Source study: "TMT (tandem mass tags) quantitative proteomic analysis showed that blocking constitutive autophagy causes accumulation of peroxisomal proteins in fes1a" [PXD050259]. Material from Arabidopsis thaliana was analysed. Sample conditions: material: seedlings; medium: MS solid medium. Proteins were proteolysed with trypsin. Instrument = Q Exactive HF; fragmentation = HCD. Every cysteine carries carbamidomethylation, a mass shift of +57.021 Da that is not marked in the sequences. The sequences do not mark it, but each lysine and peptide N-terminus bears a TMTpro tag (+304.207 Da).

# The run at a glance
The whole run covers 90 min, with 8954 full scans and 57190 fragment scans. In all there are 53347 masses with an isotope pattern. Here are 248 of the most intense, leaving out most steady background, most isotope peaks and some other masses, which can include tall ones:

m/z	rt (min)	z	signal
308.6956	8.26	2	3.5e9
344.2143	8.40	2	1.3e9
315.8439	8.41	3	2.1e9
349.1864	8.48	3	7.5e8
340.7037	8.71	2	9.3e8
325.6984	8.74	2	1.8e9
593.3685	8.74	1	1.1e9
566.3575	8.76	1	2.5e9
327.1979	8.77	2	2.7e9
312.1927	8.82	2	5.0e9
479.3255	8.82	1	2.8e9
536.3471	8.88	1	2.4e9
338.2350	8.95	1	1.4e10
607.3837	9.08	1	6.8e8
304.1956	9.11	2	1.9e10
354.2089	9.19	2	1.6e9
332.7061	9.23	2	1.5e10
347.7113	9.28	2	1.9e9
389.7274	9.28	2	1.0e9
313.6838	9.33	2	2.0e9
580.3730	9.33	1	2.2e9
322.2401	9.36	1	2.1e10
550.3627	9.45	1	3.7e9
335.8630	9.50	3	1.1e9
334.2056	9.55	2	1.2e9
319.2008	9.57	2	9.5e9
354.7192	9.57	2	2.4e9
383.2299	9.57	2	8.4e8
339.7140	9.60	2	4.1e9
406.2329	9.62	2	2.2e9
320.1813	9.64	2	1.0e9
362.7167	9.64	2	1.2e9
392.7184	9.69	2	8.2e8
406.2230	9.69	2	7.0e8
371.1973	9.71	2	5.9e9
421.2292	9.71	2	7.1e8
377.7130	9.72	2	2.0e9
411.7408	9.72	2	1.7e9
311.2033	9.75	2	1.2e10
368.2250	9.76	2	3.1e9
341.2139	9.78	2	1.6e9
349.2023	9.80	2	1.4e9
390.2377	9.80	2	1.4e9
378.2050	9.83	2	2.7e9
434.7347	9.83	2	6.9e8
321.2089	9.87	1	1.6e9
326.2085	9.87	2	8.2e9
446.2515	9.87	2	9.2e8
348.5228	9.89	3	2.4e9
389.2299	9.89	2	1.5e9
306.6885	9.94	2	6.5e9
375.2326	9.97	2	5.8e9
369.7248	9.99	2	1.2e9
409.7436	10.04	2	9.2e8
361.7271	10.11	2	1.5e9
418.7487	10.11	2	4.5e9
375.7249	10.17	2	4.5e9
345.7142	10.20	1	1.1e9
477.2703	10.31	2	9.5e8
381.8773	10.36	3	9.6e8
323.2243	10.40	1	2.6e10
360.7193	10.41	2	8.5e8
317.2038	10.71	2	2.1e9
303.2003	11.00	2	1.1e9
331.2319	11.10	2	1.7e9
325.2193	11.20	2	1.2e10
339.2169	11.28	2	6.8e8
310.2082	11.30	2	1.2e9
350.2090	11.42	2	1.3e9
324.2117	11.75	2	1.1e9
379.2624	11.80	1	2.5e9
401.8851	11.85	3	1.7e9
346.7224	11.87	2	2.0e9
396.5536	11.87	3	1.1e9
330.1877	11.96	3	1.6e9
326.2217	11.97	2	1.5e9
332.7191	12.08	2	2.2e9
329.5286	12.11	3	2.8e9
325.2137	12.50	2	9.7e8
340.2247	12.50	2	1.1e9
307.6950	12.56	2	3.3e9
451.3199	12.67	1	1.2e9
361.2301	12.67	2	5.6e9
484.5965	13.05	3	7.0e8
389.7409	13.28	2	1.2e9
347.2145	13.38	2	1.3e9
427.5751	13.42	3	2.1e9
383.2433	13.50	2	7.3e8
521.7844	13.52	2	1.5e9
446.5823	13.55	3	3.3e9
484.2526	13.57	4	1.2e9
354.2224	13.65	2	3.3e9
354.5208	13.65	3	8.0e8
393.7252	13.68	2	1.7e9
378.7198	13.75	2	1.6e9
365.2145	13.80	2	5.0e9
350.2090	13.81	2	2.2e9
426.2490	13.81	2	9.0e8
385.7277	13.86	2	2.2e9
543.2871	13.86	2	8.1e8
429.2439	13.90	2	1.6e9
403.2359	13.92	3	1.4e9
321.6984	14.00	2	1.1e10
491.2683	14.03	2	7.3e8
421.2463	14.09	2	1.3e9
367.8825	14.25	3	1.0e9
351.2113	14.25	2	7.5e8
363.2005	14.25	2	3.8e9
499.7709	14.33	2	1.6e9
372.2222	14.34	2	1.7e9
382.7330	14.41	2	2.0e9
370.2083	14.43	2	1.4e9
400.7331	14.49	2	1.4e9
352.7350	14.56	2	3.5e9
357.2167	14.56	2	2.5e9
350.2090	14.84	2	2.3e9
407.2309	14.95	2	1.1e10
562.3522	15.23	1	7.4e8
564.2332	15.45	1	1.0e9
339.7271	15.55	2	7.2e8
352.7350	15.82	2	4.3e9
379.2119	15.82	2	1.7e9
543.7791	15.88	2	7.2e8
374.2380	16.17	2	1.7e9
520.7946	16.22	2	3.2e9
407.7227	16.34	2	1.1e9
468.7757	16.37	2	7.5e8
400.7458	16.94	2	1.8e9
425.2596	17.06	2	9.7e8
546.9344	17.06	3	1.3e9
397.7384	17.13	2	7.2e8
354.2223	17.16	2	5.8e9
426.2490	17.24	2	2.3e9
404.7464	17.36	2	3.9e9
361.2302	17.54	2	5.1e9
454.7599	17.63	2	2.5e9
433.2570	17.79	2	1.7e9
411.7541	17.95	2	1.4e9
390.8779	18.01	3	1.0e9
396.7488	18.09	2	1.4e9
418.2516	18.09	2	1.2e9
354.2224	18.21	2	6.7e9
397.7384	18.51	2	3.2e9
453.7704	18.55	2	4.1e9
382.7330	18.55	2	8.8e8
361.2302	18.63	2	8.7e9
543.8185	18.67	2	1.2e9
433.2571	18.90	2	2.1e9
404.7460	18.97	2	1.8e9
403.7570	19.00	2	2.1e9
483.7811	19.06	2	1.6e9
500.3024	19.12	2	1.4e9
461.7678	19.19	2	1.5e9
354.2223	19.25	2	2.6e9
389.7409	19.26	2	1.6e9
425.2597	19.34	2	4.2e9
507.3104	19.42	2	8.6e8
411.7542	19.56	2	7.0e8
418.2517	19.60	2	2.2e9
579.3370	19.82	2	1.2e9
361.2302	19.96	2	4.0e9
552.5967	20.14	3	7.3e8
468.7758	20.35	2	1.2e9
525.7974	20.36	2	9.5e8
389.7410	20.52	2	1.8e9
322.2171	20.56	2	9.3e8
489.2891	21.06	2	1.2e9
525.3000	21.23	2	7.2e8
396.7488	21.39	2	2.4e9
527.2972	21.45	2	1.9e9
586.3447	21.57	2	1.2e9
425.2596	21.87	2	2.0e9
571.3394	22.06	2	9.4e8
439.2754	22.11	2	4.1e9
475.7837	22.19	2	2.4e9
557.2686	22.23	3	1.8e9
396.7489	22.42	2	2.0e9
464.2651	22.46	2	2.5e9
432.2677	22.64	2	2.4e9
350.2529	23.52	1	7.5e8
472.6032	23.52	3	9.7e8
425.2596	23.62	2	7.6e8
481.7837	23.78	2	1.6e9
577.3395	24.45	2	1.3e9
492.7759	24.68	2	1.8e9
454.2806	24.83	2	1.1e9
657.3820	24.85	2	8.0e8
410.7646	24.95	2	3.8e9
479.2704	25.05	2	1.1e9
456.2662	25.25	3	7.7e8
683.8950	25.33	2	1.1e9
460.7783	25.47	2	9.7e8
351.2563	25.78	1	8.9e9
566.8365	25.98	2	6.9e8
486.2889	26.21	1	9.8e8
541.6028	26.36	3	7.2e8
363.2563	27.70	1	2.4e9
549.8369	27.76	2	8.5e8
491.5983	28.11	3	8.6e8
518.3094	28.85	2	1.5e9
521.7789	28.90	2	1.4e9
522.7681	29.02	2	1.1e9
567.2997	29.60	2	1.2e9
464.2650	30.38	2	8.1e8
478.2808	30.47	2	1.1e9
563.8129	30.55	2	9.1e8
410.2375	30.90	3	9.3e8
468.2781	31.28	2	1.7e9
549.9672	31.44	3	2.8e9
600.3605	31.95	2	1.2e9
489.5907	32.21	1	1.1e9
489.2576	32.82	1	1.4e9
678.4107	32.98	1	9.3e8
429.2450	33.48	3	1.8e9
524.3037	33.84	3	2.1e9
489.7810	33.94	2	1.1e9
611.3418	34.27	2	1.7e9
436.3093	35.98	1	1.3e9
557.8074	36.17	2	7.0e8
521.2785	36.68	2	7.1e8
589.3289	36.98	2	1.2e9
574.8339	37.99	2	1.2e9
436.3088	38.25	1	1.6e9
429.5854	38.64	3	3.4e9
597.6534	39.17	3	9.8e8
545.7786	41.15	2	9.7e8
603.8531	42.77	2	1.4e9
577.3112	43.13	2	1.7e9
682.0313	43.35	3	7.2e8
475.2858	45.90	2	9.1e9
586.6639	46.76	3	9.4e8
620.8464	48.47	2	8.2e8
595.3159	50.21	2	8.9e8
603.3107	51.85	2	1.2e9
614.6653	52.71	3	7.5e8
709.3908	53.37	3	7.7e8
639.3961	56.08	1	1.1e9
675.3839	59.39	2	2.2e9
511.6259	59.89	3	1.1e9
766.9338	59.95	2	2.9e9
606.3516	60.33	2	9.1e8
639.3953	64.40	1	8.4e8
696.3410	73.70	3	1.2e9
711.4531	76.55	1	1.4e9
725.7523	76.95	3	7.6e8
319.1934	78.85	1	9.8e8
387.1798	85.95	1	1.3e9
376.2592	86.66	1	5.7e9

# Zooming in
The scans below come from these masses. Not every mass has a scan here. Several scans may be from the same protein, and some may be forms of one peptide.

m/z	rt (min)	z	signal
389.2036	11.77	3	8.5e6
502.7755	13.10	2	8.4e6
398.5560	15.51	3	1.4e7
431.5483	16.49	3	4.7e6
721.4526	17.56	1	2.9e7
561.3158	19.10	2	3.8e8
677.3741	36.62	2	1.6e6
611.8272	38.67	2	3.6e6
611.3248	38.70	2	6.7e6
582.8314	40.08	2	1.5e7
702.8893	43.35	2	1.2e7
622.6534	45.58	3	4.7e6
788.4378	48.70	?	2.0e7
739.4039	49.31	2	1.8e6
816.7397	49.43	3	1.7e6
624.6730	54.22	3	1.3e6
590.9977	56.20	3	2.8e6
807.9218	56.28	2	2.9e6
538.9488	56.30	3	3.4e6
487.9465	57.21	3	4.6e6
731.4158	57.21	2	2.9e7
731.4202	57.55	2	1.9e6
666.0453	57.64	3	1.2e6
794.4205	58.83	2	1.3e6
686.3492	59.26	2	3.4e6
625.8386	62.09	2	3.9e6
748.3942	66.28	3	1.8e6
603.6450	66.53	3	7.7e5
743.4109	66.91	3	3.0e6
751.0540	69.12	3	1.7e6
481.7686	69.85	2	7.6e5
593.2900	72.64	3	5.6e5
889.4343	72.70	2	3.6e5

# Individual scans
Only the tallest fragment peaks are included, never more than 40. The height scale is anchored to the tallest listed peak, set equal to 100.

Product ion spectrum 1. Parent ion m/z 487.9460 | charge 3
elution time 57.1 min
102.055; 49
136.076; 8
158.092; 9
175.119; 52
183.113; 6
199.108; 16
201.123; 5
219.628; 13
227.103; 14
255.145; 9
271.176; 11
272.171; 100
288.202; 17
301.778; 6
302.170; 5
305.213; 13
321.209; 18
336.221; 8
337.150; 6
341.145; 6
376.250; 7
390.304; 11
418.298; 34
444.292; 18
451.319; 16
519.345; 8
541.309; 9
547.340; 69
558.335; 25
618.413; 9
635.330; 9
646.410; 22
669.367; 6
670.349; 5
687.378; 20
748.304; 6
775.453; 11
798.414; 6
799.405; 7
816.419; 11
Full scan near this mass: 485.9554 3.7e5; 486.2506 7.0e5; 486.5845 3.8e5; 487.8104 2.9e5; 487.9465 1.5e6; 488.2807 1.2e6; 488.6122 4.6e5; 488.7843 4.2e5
Match: IEVEENGVLR - secure
Annotated peaks:
- y1, 175.12
- y2, 288.20
- y4, 444.29
- y5, 558.34
- y6, 687.38
- y7, 816.42
- b1, 418.30
- b2, 547.34
- b3, 646.41
- b4, 775.45
- y1-NH3, 158.09
- y2-NH3, 271.18
- y5-NH3, 541.31
- y6-H2O, 669.37
- y6-NH3, 670.35
- y7-H2O, 798.41
- a1, 390.30
- a2, 519.35
- a3, 618.41
- immonium E, 102.06
- tag ion, 305.21

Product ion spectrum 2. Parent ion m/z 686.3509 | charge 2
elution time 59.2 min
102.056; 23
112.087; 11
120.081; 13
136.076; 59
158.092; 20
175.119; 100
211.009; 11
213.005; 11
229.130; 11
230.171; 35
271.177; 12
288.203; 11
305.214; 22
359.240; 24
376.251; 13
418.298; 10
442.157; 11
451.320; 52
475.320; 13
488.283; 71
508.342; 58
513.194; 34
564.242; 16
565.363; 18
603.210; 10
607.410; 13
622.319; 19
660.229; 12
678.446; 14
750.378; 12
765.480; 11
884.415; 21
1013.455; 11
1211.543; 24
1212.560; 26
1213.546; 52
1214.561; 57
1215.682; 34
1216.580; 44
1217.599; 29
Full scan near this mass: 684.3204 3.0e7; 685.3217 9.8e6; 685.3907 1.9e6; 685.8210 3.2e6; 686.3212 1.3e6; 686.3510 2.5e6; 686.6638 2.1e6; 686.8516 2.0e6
Match: GMEFDEAIR - secure
Annotated peaks:
- y1, 175.12
- y2, 288.20
- y3, 359.24
- y4, 488.28
- y6, 750.38
- b3, 622.32
- b5, 884.42
- b6, 1013.46
- y1-NH3, 158.09
- y2-NH3, 271.18
- immonium E, 102.06
- immonium R-NH3, 112.09
- immonium F, 120.08
- tag ion, 305.21

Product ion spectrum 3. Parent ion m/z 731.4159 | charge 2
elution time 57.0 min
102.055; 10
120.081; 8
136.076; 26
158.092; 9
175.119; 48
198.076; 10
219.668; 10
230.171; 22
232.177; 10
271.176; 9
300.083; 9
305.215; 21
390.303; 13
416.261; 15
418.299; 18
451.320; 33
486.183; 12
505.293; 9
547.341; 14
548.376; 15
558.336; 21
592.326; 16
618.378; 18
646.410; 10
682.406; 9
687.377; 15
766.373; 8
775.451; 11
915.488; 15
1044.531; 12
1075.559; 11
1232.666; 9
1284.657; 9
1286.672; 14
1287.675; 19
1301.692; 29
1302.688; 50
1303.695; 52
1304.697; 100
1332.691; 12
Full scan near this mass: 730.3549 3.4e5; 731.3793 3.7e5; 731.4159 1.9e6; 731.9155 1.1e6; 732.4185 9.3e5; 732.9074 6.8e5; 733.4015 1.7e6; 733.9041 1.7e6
Same neutral mass as scan 1, in a different charge state and at about the same time. Recurring here: that scan's b1, b2, b3, b4, y1, y5 and y6.
Match: IEVEENGVLR - secure
Annotated peaks:
- y1, 175.12
- y5, 558.34
- y6, 687.38
- y8, 915.49
- y9, 1044.53
- b1, 418.30
- b2, 547.34
- b3, 646.41
- b4, 775.45
- b7, 1075.56
- y1-NH3, 158.09
- y2-NH3, 271.18
- a1, 390.30
- immonium E, 102.06
- tag ion, 305.22

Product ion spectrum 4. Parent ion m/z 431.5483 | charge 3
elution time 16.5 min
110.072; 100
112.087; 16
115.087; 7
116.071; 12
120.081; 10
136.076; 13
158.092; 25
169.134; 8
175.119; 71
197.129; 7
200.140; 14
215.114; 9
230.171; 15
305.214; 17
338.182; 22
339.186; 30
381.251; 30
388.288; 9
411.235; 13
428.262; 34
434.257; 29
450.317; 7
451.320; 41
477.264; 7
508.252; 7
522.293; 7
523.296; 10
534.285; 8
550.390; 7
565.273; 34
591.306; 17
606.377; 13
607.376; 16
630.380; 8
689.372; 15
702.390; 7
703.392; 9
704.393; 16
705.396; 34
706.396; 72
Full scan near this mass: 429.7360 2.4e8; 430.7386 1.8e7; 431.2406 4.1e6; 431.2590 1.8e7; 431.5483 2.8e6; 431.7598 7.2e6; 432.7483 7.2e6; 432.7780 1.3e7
Match: GDGGHGGFER - secure
Annotated peaks:
- y1, 175.12
- y4, 508.25
- y5, 565.27
- b2, 477.26
- b3, 534.29
- b4, 591.31
- y1-NH3, 158.09
- immonium H, 110.07
- immonium R-NH3, 112.09
- immonium F, 120.08
- tag ion, 305.21

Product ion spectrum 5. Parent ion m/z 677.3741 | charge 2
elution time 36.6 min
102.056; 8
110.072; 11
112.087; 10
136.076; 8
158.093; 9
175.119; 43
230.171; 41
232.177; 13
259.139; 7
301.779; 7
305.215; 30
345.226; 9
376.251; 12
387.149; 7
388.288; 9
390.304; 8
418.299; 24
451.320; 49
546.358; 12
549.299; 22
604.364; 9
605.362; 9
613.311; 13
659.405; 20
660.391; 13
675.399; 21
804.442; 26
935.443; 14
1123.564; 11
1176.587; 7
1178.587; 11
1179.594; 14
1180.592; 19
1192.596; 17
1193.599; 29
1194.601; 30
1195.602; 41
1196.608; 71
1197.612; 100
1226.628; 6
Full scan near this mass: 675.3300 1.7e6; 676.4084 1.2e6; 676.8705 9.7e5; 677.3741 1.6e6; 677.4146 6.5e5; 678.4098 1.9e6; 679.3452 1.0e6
Match: LQEEVSSTR as its M+1 isotope - secure
Annotated peaks:
- y1, 175.12
- y5, 549.30
- y8, 935.44
- b1, 418.30
- b2, 546.36
- b3, 675.40
- b4, 804.44
- y1-NH3, 158.09
- y2-NH3, 259.14
- a1, 390.30
- int QEE, 387.15
- immonium E, 102.06
- immonium R-NH3, 112.09
- tag ion, 305.22

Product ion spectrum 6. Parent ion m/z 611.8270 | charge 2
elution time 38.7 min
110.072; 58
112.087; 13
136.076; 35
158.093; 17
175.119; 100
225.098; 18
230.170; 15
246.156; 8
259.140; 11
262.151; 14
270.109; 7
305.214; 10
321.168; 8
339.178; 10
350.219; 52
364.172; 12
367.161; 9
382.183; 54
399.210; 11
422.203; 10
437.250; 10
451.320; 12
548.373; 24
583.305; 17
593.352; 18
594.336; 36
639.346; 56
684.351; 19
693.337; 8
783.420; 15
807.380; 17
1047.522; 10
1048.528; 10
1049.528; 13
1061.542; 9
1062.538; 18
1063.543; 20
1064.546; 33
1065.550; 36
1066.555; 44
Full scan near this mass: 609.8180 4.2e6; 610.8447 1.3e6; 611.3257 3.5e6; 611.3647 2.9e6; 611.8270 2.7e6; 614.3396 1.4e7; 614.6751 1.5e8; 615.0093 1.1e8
Match: YDTVYTR as its M+1 isotope - probable
Annotated peaks:
- y1, 175.12
- y5, 639.35
- b2, 583.31
- b3, 684.35
- b4, 783.42
- b6, 1047.52
- y1-NH3, 158.09
- y2-NH3, 259.14
- y3-NH3, 422.20
- immonium R-NH3, 112.09
- immonium Y, 136.08
- tag ion, 305.21
- b6 13C, 1048.53
- b6 13C2, 1049.53

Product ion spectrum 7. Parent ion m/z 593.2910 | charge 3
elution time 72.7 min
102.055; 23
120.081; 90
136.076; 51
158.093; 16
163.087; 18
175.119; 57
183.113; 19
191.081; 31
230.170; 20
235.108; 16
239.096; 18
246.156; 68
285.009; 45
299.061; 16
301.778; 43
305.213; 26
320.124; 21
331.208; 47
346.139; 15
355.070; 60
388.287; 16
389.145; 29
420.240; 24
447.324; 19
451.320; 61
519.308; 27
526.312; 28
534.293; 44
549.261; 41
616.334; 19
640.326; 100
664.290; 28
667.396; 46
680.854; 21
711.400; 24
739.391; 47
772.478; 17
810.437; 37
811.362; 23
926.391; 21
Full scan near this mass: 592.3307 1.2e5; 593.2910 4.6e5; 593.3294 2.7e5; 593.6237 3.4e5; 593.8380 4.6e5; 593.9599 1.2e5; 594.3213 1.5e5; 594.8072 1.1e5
Match: DYGVLDFDSTDAR - secure
Annotated peaks:
- y1, 175.12
- y2, 246.16
- y5, 549.26
- y6, 664.29
- y7, 811.36
- y8, 926.39
- b1, 420.24
- b3, 640.33
- b4, 739.39
- y1-NH3, 158.09
- a4, 711.40
- immonium F, 120.08
- immonium Y, 136.08
- tag ion, 305.21

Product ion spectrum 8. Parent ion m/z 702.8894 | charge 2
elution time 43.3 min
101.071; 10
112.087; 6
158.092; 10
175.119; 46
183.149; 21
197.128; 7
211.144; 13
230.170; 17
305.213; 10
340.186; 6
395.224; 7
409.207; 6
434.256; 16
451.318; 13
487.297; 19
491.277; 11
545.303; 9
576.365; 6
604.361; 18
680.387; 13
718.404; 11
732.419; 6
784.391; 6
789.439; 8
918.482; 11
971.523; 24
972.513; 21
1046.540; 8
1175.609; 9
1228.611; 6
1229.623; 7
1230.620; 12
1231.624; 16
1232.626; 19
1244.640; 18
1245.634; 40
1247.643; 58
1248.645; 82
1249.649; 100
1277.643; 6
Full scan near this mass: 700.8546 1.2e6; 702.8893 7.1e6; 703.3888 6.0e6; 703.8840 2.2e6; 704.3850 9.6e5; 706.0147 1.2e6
Match: EGINAEQLAR - secure
Annotated peaks:
- y1, 175.12
- y4, 487.30
- y9, 971.52
- b1, 434.26
- b2, 491.28
- b3, 604.36
- b4, 718.40
- b5, 789.44
- b6, 918.48
- b7, 1046.54
- y1-NH3, 158.09
- y7-NH3, 784.39
- a3, 576.37
- immonium Q, 101.07
- immonium R-NH3, 112.09
- tag ion, 305.21

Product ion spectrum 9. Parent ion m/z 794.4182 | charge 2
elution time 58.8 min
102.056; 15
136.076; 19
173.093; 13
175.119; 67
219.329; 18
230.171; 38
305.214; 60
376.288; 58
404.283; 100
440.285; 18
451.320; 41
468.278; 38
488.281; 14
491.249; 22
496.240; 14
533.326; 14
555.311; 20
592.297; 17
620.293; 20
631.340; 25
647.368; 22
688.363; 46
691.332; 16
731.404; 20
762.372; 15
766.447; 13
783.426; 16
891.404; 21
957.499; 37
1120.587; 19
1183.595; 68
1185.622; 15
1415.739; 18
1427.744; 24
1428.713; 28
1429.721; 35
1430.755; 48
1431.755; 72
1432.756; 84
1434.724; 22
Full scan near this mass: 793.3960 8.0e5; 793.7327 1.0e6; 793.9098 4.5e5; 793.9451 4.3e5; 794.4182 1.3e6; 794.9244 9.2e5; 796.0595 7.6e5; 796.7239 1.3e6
Match: YYPEVSLQER - probable
Annotated peaks:
- y1, 175.12
- y6, 731.40
- y8, 957.50
- b1, 468.28
- b2, 631.34
- a1, 440.29
- immonium E, 102.06
- immonium Y, 136.08
- tag ion, 305.21

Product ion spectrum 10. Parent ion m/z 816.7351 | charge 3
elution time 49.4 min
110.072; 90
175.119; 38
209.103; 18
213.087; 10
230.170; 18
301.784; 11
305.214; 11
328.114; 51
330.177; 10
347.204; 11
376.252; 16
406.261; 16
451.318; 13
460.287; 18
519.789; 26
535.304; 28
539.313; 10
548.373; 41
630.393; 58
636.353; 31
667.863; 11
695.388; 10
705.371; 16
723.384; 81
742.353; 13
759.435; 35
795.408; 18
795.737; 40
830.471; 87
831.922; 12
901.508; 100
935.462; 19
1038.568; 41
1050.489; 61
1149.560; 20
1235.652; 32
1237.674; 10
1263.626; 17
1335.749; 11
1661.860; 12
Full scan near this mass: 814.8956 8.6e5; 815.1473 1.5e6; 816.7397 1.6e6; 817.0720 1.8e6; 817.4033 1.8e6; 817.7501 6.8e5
Match: TETSPDDVGGM(+15.99)HAAEGILTAR - secure
Annotated peaks:
- y1, 175.12
- y3, 347.20
- y4, 460.29
- y6, 630.39
- y7, 759.44
- y8, 830.47
- y9, 901.51
- y10, 1038.57
- y10^2, 519.79
- b1, 406.26
- b2, 535.30
- b3, 636.35
- b4, 723.38
- b6, 935.46
- b7, 1050.49
- b8, 1149.56
- y3-NH3, 330.18
- y13-CH4SO, 1235.65
- b4-H2O, 705.37
- a4, 695.39
- parent-CH4SO^3, 795.41
- int HA, 209.10
- int PD, 213.09
- int PDD, 328.11
- immonium H, 110.07
- tag ion, 305.21
- parent-CH4SO^3 13C, 795.74

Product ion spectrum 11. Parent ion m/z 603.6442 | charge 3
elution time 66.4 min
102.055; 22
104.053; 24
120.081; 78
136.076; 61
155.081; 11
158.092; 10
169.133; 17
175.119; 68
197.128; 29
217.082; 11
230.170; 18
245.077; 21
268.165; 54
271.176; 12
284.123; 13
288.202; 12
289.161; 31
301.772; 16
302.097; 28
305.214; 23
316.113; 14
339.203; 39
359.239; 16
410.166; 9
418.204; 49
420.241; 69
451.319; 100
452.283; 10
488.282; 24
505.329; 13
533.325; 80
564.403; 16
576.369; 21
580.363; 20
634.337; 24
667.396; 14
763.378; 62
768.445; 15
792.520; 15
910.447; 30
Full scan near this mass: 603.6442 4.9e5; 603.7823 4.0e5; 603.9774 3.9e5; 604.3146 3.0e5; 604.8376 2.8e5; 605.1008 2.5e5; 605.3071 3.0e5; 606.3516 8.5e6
Match: DVDEFMTSEK - secure
Annotated peaks:
- y1, 451.32
- y2, 580.36
- y3, 667.40
- y4, 768.45
- b1, 420.24
- b3, 634.34
- b4, 763.38
- b5, 910.45
- immonium E, 102.06
- immonium M, 104.05
- immonium F, 120.08
- tag ion, 305.21

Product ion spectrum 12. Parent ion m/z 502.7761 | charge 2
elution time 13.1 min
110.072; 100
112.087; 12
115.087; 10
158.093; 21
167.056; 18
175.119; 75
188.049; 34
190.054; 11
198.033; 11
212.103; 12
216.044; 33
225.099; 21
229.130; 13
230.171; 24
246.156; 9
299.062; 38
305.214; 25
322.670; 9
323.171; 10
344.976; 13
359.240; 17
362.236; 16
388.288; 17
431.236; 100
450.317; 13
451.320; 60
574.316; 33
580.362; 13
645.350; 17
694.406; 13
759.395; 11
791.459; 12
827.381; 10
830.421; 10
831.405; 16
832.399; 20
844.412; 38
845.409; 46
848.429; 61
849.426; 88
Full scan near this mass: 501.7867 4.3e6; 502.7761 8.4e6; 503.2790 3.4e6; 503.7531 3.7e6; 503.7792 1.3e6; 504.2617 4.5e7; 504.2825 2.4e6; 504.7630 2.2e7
Match: GPDANAR - secure
Annotated peaks:
- y1, 175.12
- y2, 246.16
- y4, 431.24
- b1, 362.24
- b3, 574.32
- b4, 645.35
- b5, 759.40
- y1-NH3, 158.09
- y2-NH3, 229.13
- immonium R-NH3, 112.09
- tag ion, 305.21

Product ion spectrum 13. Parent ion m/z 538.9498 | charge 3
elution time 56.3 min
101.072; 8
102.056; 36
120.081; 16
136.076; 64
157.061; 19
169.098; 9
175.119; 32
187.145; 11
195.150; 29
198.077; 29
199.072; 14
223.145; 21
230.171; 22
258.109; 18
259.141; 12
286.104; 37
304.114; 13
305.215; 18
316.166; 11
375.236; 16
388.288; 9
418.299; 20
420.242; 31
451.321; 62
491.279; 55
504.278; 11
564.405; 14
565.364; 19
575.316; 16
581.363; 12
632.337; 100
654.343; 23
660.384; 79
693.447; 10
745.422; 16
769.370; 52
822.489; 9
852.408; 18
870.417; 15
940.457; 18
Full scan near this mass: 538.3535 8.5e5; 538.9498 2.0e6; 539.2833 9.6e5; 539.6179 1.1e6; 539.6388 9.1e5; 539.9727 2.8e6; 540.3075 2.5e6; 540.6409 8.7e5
Match: DAYDTLGAEVTR - secure
Annotated peaks:
- y1, 175.12
- y3, 375.24
- y4, 504.28
- y5, 575.32
- y6, 632.34
- y7, 745.42
- b1, 420.24
- b2, 491.28
- b3, 654.34
- b4, 769.37
- b5, 870.42
- y2-NH3, 259.14
- b5-H2O, 852.41
- int GAE, 258.11
- immonium E, 102.06
- immonium Y, 136.08
- tag ion, 305.22

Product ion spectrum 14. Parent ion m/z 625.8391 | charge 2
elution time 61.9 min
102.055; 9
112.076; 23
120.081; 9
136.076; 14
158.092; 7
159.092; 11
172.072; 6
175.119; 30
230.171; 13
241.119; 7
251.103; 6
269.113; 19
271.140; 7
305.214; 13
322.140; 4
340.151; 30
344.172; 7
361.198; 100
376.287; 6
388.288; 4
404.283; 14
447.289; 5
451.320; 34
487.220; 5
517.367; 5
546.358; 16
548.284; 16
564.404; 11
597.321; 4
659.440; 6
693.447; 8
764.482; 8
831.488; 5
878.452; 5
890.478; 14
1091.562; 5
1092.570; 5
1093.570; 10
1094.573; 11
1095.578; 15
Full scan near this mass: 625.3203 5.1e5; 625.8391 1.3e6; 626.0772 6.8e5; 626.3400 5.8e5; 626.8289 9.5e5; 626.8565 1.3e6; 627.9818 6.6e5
Match: VLEEDWR - secure
Annotated peaks:
- y1, 175.12
- y2, 361.20
- b1, 404.28
- b2, 517.37
- b5, 890.48
- y1-NH3, 158.09
- y2-NH3, 344.17
- a1, 376.29
- immonium E, 102.06
- immonium W, 159.09
- tag ion, 305.21

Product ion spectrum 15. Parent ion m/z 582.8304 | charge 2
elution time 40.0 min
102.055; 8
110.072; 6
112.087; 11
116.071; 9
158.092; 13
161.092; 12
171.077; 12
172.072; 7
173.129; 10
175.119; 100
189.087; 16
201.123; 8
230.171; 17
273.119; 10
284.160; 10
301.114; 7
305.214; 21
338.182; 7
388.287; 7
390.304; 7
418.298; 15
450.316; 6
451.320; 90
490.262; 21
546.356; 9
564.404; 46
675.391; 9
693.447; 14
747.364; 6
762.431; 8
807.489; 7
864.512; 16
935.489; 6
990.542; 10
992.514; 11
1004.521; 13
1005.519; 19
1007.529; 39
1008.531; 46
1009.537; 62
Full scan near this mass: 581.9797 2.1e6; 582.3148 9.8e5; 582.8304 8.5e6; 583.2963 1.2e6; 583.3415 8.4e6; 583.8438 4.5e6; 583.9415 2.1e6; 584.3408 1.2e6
Match: IQESLDR - favoured
Annotated peaks:
- y1, 175.12
- y4, 490.26
- y6, 747.36
- b1, 418.30
- b2, 546.36
- b4, 762.43
- b6, 990.54
- y1-NH3, 158.09
- y2-NH3, 273.12
- a1, 390.30
- immonium E, 102.06
- immonium R-NH3, 112.09
- tag ion, 305.21

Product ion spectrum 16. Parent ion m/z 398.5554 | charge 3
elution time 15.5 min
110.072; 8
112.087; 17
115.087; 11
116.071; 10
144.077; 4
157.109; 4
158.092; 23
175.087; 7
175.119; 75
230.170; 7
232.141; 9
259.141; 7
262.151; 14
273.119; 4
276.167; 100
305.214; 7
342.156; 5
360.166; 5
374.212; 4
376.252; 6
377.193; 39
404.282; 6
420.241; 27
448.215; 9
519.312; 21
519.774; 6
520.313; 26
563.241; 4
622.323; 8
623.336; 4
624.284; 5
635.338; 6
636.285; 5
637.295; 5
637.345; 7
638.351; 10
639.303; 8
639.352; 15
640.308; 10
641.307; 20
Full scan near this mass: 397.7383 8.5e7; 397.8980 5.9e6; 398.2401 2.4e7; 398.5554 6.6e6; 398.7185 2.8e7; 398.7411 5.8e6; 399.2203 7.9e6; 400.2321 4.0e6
Match: GRLDGESR - favoured; or DVGGRETR - outside chance
Different peptides fit this precursor.
Annotated peaks (first sequence):
- y1, 175.12
- y2, 262.15
- y4, 448.22
- y5, 563.24
- y1-H2O, 157.11
- y1-NH3, 158.09
- y5-H2O^2, 273.12
- immonium R-NH3, 112.09
- tag ion, 305.21

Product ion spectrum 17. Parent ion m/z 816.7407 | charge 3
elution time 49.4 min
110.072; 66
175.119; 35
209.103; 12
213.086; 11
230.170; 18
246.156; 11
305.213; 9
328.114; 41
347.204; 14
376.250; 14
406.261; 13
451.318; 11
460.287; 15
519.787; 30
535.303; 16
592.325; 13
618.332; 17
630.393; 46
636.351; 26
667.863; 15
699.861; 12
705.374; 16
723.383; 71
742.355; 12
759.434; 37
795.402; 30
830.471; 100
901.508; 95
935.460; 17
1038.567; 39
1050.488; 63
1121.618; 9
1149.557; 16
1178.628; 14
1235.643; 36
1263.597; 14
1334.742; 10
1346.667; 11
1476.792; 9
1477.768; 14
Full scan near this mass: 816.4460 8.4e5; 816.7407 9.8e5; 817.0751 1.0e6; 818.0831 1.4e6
The same precursor as scan 10 and at about the same time. Shared peaks include that scan's y3, y4, y6, y7, y8, y9, y10 and y10^2.
Match: TETSPDDVGGM(+15.99)HAAEGILTAR - secure
Annotated peaks:
- y1, 175.12
- y2, 246.16
- y3, 347.20
- y4, 460.29
- y6, 630.39
- y7, 759.43
- y8, 830.47
- y9, 901.51
- y10, 1038.57
- y10^2, 519.79
- y14^2, 699.86
- b1, 406.26
- b2, 535.30
- b3, 636.35
- b4, 723.38
- b6, 935.46
- b7, 1050.49
- b8, 1149.56
- b10, 1263.60
- y12-CH4SO, 1178.63
- y13-CH4SO, 1235.64
- y14-CH4SO^2, 667.86
- b4-H2O, 705.37
- parent-CH4SO^3, 795.40
- int HA, 209.10
- int PD, 213.09
- int PDD, 328.11
- immonium H, 110.07
- tag ion, 305.21

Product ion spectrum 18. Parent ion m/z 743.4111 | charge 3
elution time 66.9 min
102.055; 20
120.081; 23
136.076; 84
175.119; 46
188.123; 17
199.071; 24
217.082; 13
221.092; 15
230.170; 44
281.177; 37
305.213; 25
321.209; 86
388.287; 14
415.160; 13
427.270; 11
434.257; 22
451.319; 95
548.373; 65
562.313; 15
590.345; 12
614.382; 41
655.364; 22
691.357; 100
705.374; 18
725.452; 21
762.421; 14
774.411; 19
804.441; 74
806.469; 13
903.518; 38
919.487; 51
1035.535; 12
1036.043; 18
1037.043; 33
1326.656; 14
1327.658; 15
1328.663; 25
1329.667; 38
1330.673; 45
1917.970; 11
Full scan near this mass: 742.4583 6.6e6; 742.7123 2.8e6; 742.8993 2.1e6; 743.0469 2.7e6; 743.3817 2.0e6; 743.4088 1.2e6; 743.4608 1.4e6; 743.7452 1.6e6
Match: GIDDGKDLPEEYLR - probable
Annotated peaks:
- y1, 175.12
- y7, 919.49
- y10^2, 762.42
- b3, 590.35
- b4, 705.37
- b7^2, 655.36
- immonium E, 102.06
- immonium Y, 136.08
- tag ion, 305.21

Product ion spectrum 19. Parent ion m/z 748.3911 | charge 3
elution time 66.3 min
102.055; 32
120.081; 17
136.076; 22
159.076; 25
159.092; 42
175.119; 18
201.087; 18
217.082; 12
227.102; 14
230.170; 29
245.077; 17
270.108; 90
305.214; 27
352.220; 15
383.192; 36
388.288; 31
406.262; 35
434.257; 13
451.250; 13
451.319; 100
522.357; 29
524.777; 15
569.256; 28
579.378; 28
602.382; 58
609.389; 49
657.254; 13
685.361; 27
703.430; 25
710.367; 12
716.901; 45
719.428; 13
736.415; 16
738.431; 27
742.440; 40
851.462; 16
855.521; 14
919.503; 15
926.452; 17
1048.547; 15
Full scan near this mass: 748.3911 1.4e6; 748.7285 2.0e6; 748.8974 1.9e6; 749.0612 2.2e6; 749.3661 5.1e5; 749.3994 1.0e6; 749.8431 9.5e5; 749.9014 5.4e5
Match: TPVTTDEAEAWESAK - secure
Annotated peaks:
- y1, 451.32
- y2, 522.36
- y3, 609.39
- y4, 738.43
- b1, 406.26
- b3, 602.38
- b4, 703.43
- b6, 919.50
- b7, 1048.55
- immonium E, 102.06
- immonium W, 159.09
- tag ion, 305.21

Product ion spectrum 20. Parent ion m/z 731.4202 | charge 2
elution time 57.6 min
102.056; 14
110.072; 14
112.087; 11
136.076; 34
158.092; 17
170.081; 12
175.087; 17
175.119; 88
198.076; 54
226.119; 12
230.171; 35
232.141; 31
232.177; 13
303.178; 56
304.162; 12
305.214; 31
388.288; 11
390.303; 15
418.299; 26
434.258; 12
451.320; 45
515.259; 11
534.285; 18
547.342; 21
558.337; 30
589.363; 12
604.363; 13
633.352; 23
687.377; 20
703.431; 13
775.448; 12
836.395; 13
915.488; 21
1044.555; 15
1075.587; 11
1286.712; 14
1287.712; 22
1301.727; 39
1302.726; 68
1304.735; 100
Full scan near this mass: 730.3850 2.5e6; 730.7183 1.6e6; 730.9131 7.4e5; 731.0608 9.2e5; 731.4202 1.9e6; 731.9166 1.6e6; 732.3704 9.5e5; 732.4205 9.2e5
Same precursor as scan 3. The peaks in common include scan 3's b1, b2, b4, y1, y5, y6 and y8.
Match: IEVEENGVLR - probable
Annotated peaks:
- y1, 175.12
- y5, 558.34
- y6, 687.38
- y8, 915.49
- b1, 418.30
- b2, 547.34
- b4, 775.45
- b9, 1287.71
- y1-NH3, 158.09
- a1, 390.30
- immonium E, 102.06
- immonium R-NH3, 112.09
- tag ion, 305.21

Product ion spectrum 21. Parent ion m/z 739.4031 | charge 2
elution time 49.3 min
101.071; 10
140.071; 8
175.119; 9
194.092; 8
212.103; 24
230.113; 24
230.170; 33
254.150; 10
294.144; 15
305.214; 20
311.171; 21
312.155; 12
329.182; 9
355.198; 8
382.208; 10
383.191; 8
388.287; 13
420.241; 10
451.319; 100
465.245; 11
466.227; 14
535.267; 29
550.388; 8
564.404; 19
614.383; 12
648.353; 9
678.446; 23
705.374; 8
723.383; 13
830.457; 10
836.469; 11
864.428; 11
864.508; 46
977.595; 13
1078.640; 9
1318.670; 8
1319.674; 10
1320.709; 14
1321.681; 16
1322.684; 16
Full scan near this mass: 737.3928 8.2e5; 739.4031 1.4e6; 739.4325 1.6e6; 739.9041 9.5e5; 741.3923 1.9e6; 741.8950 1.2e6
Match: DDISEYK - secure
Annotated peaks:
- y1, 451.32
- y2, 614.38
- y4, 830.46
- b1, 420.24
- b2, 535.27
- b3, 648.35
- b5, 864.43
- tag ion, 305.21

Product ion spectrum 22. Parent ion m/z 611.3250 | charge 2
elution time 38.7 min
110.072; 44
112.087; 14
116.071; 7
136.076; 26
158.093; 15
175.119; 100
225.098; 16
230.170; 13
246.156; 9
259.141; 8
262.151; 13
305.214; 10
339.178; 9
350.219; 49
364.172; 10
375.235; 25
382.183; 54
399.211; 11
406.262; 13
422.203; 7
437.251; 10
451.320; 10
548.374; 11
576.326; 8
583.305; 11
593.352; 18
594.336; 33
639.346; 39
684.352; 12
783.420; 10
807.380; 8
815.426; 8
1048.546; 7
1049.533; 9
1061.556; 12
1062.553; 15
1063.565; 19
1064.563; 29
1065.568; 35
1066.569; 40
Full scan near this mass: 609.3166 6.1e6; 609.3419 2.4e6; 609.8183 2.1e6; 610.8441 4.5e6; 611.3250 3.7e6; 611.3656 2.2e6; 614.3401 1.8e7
Match: YDTVYTR - probable
Annotated peaks:
- y1, 175.12
- y5, 639.35
- b2, 583.31
- b3, 684.35
- b4, 783.42
- y1-NH3, 158.09
- y2-NH3, 259.14
- y3-NH3, 422.20
- immonium R-NH3, 112.09
- immonium Y, 136.08
- tag ion, 305.21

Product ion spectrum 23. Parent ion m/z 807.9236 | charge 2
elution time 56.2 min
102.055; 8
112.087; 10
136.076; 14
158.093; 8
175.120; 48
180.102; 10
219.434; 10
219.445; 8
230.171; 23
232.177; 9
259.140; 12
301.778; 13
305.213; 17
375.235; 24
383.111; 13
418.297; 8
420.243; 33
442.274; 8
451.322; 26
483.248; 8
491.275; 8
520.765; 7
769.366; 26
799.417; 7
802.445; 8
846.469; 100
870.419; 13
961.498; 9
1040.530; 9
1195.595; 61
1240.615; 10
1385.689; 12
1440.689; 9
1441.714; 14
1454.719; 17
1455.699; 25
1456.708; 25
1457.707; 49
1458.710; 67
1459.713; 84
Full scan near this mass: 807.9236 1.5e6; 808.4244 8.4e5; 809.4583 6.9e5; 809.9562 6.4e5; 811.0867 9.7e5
Same neutral mass as scan 13, at another charge and at about the same time. Shared peaks include that scan's b1, b2, b4, b5, y1 and y3.
Match: DAYDTLGAEVTR - probable
Annotated peaks:
- y1, 175.12
- y3, 375.24
- y8, 846.47
- y9, 961.50
- y11, 1195.60
- b1, 420.24
- b2, 491.28
- b4, 769.37
- b5, 870.42
- b7, 1040.53
- b9, 1240.62
- y1-NH3, 158.09
- y2-NH3, 259.14
- parent-NH3^2, 799.42
- immonium E, 102.06
- immonium R-NH3, 112.09
- immonium Y, 136.08
- tag ion, 305.21

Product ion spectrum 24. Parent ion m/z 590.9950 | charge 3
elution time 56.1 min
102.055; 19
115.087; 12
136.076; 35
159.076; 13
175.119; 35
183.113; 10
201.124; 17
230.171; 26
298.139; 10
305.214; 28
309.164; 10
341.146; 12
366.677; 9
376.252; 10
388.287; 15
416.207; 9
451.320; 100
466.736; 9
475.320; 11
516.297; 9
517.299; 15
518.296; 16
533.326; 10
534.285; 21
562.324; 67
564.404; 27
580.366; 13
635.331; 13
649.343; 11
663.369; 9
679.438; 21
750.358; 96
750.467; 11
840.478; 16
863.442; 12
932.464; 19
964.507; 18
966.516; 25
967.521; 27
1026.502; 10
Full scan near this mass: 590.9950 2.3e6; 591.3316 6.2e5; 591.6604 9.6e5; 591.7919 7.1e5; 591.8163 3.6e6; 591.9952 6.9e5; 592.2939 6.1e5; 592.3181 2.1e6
Match: NDTDLSAADLK - secure
Annotated peaks:
- y1, 451.32
- y2, 564.40
- y4, 750.47
- b2, 534.29
- b3, 635.33
- b4, 750.36
- b5, 863.44
- b6-H2O, 932.46
- tag ion, 305.21

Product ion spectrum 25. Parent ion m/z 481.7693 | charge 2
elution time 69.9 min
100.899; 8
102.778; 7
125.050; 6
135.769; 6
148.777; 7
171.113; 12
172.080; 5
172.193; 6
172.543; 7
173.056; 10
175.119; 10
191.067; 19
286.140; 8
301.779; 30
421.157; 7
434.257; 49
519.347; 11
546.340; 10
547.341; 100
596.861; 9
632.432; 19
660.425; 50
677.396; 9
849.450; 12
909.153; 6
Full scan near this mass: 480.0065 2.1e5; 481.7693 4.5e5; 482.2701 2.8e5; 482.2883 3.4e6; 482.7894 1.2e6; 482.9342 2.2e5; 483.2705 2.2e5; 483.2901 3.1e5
Match: no confident match

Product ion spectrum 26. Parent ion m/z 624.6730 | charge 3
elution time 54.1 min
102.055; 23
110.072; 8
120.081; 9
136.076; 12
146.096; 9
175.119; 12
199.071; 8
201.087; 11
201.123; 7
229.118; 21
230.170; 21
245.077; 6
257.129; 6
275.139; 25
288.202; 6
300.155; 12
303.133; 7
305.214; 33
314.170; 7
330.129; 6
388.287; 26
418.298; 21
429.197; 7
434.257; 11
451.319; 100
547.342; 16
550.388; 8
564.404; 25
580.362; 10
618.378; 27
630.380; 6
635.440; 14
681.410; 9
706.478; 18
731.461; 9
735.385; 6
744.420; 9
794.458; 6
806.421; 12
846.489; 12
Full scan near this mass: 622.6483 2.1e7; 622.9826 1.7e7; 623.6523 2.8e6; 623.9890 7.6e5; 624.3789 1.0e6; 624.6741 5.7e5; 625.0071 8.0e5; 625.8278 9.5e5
Match: EIALDESETEK - probable
Annotated peaks:
- y1, 451.32
- y2, 580.36
- y3, 681.41
- b1, 434.26
- b2, 547.34
- b3, 618.38
- b4, 731.46
- b5, 846.49
- int ALD, 300.16
- int ALDE, 429.20
- immonium E, 102.06
- tag ion, 305.21

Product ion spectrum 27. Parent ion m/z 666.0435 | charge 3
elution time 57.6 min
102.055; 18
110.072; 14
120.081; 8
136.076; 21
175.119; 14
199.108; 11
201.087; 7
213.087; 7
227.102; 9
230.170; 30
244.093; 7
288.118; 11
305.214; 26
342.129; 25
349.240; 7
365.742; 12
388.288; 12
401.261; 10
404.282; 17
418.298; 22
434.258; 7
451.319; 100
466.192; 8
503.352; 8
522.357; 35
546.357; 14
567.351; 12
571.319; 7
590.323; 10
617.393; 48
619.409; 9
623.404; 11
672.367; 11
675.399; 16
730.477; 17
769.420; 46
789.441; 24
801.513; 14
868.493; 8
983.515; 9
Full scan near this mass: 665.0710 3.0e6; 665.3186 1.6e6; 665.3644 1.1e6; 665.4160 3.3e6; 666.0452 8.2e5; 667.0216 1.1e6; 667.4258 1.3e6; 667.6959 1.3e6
Match: VVNIAAEEDQTAK - secure
Annotated peaks:
- y1, 451.32
- y2, 522.36
- y3, 623.40
- b1, 404.28
- b2, 503.35
- b3, 617.39
- b4, 730.48
- b5, 801.51
- immonium E, 102.06
- tag ion, 305.21
Probable second peptide in the scan: LQENPEDVPTGELPR (3+), giving y1 175.12, b2 546.36, y5 571.32, y6 672.37, b3 675.40, y7 769.42, b4 789.44, y8 868.49, y9 983.52

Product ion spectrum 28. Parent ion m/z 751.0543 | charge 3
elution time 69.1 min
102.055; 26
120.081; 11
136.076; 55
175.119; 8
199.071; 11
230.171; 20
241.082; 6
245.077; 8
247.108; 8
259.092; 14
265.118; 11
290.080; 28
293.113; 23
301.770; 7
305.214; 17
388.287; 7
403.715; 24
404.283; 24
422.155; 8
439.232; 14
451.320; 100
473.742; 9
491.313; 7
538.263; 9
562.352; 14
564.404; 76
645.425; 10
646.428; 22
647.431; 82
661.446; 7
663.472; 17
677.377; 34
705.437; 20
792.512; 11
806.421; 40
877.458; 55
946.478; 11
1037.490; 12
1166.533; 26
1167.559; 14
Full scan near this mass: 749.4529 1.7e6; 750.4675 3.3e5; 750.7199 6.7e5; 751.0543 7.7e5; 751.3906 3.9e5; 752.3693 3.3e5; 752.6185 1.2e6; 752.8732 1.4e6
Match: VSADEACEYEEVIK as its M+1 isotope - secure
Annotated peaks:
- y1, 451.32
- y2, 564.40
- y3, 663.47
- y4, 792.51
- b1, 404.28
- b2, 491.31
- b3, 562.35
- b4, 677.38
- b5, 806.42
- b6, 877.46
- b7, 1037.49
- b8, 1166.53
- int EE-H2O, 241.08
- int DE, 245.08
- int EE, 259.09
- int EY-CO, 265.12
- int CE, 290.08
- int EY, 293.11
- int EYE, 422.16
- immonium E, 102.06
- immonium Y, 136.08
- tag ion, 305.21

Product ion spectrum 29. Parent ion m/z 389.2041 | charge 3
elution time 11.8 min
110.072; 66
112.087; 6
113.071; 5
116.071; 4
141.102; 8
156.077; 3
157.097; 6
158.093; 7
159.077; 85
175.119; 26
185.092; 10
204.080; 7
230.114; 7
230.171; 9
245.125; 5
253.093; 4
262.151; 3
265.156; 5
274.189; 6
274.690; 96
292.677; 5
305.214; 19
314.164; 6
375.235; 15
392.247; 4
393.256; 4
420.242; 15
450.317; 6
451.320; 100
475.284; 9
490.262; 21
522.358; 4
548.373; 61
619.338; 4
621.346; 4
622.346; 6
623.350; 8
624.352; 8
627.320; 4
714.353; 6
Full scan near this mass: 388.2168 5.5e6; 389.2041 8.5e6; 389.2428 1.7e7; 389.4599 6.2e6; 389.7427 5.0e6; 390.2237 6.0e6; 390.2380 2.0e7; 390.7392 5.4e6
Match: M(+15.99)SHDISR - secure
Annotated peaks:
- y1, 175.12
- y2, 262.15
- y3, 375.24
- y4, 490.26
- y5, 627.32
- y5^2, 314.16
- y6, 714.35
- y1-NH3, 158.09
- y2-NH3, 245.13
- b2-CH4SO, 475.28
- immonium H, 110.07
- immonium R-NH3, 112.09
- tag ion, 305.21

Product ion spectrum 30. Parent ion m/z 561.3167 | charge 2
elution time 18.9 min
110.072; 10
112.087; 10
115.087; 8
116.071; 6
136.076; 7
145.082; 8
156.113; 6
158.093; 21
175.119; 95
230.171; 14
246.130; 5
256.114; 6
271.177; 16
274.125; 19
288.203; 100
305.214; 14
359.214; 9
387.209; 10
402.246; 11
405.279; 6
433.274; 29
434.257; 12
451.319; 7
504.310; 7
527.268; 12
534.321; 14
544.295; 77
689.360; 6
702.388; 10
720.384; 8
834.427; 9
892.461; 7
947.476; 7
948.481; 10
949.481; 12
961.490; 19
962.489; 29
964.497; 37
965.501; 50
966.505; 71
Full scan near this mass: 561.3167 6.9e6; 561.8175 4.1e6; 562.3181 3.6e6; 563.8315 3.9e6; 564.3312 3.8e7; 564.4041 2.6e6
Match: QASENLR - favoured
Annotated peaks:
- y1, 175.12
- y2, 288.20
- y3, 402.25
- y6, 689.36
- b1, 433.27
- b2, 504.31
- b4, 720.38
- b5, 834.43
- y1-NH3, 158.09
- y2-NH3, 271.18
- a1, 405.28
- immonium R-NH3, 112.09
- tag ion, 305.21

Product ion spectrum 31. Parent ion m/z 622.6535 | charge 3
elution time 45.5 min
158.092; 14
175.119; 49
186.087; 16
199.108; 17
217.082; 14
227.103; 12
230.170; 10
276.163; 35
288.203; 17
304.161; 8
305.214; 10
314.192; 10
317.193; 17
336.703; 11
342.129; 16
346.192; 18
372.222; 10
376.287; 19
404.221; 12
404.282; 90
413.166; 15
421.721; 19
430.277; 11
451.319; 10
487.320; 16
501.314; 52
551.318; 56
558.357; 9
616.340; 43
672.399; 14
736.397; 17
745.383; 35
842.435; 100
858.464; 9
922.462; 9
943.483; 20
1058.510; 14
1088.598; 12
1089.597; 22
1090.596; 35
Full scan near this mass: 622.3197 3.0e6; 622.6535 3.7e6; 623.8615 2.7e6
Match: VM(+15.99)ANADTPEDAIAAR as its M+1 isotope - secure
Annotated peaks:
- y1, 175.12
- y3, 317.19
- y4, 430.28
- y5, 501.31
- y6, 616.34
- y7, 745.38
- y8, 842.44
- y8^2, 421.72
- y9, 943.48
- y10, 1058.51
- b1, 404.28
- b2, 551.32
- b4, 736.40
- b6, 922.46
- y1-NH3, 158.09
- b2-CH4SO, 487.32
- b3-CH4SO, 558.36
- b4-CH4SO, 672.40
- b6-CH4SO, 858.46
- a1, 376.29
- int AN, 186.09
- int TP, 199.11
- int DT, 217.08
- int PE, 227.10
- int PED, 342.13
- int PEDA, 413.17
- tag ion, 305.21

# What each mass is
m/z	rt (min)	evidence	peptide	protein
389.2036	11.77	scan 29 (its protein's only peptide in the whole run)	M(+15.99)SHDISR	POSF21 (rests on one peptide)
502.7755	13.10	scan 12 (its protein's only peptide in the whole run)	GPDANAR	OBAP1A (or a close relative) (rests on one peptide)
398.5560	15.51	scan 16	GRLDGESR (uncertain)	NUP93A, if the peptide is right
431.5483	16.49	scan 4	GDGGHGGFER	BIG3
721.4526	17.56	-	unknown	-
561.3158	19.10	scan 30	QASENLR (uncertain)	Neurofilament light protein (Q8L4Q6), if the peptide is right
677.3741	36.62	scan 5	LQEEVSSTR as its M+1 isotope	Neurofilament light protein (Q8L4Q6)
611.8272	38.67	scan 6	YDTVYTR as its M+1 isotope	ATAB2
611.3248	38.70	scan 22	YDTVYTR	ATAB2
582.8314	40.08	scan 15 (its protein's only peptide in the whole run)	IQESLDR (uncertain)	THO2, if the peptide is right (rests on one peptide)
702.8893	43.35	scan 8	EGINAEQLAR	NUP93A
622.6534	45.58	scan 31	VM(+15.99)ANADTPEDAIAAR as its M+1 isotope	PPDK
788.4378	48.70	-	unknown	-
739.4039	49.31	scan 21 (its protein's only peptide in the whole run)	DDISEYK	GOS12 (rests on one peptide)
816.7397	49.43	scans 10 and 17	TETSPDDVGGM(+15.99)HAAEGILTAR	PPDK
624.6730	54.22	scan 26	EIALDESETEK	-
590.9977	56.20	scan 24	NDTDLSAADLK	PPDK
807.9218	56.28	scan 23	DAYDTLGAEVTR	NUP93A
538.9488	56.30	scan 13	DAYDTLGAEVTR	NUP93A
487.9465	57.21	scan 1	IEVEENGVLR	HSP22.0
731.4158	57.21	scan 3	IEVEENGVLR	HSP22.0
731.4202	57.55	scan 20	IEVEENGVLR	HSP22.0
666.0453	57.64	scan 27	VVNIAAEEDQTAK	HSP22.0
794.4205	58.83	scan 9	YYPEVSLQER	NUP93A
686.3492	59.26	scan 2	GMEFDEAIR	BIG3 (or a close relative)
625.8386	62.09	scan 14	VLEEDWR	NUP93A
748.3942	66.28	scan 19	TPVTTDEAEAWESAK	ATAB2
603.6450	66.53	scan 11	DVDEFMTSEK	Neurofilament light protein (Q8L4Q6)
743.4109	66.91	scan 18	GIDDGKDLPEEYLR	BIG3
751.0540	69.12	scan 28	VSADEACEYEEVIK as its M+1 isotope	Neurofilament light protein (Q8L4Q6)
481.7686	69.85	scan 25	unknown	-
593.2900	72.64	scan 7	DYGVLDFDSTDAR	NUP93A
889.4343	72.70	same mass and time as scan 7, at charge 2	DYGVLDFDSTDAR	NUP93A

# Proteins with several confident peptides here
- Scans 1, 3, 20 and 27: 2 peptides of 22.0 kDa heat shock protein (HSP22.0, Q38806). These scans cover residues 98-107 and 174-186 of its 195 residues.
- Scans 2, 4 and 18: 3 peptides of Brefeldin A-inhibited guanine nucleotide-exchange protein 3 (BIG3, Q9LPC5). These scans cover residues 576-585, 684-692 and 766-779 of its 1750 residues. 1 of the peptides could also come from a close relative.
- Scans 5, 11 and 28: 3 peptides of Neurofilament light protein (At5g25070, Q8L4Q6). These scans cover residues 462-471, 483-496 and 529-537 of its 736 residues. Scan 30 may belong here too.
- Scans 6, 19 and 22: 2 peptides of Protein TAB2 homolog, chloroplastic (ATAB2, Q9SFB3). These scans cover residues 195-201 and 326-340 of its 374 residues.
- Scans 7, 8, 9, 13, 14 and 23: 5 peptides of Nuclear pore complex protein NUP93A (NUP93A, O22224). These scans cover residues 70-79, 135-141, 232-243, 325-337 and 734-743 of its 861 residues. Scan 16 may belong here too.
- Scans 10, 17, 24 and 31: 3 peptides of Pyruvate, phosphate dikinase 1, chloroplastic (PPDK, O23404). These scans cover residues 258-268, 519-539 and 626-640 of its 963 residues.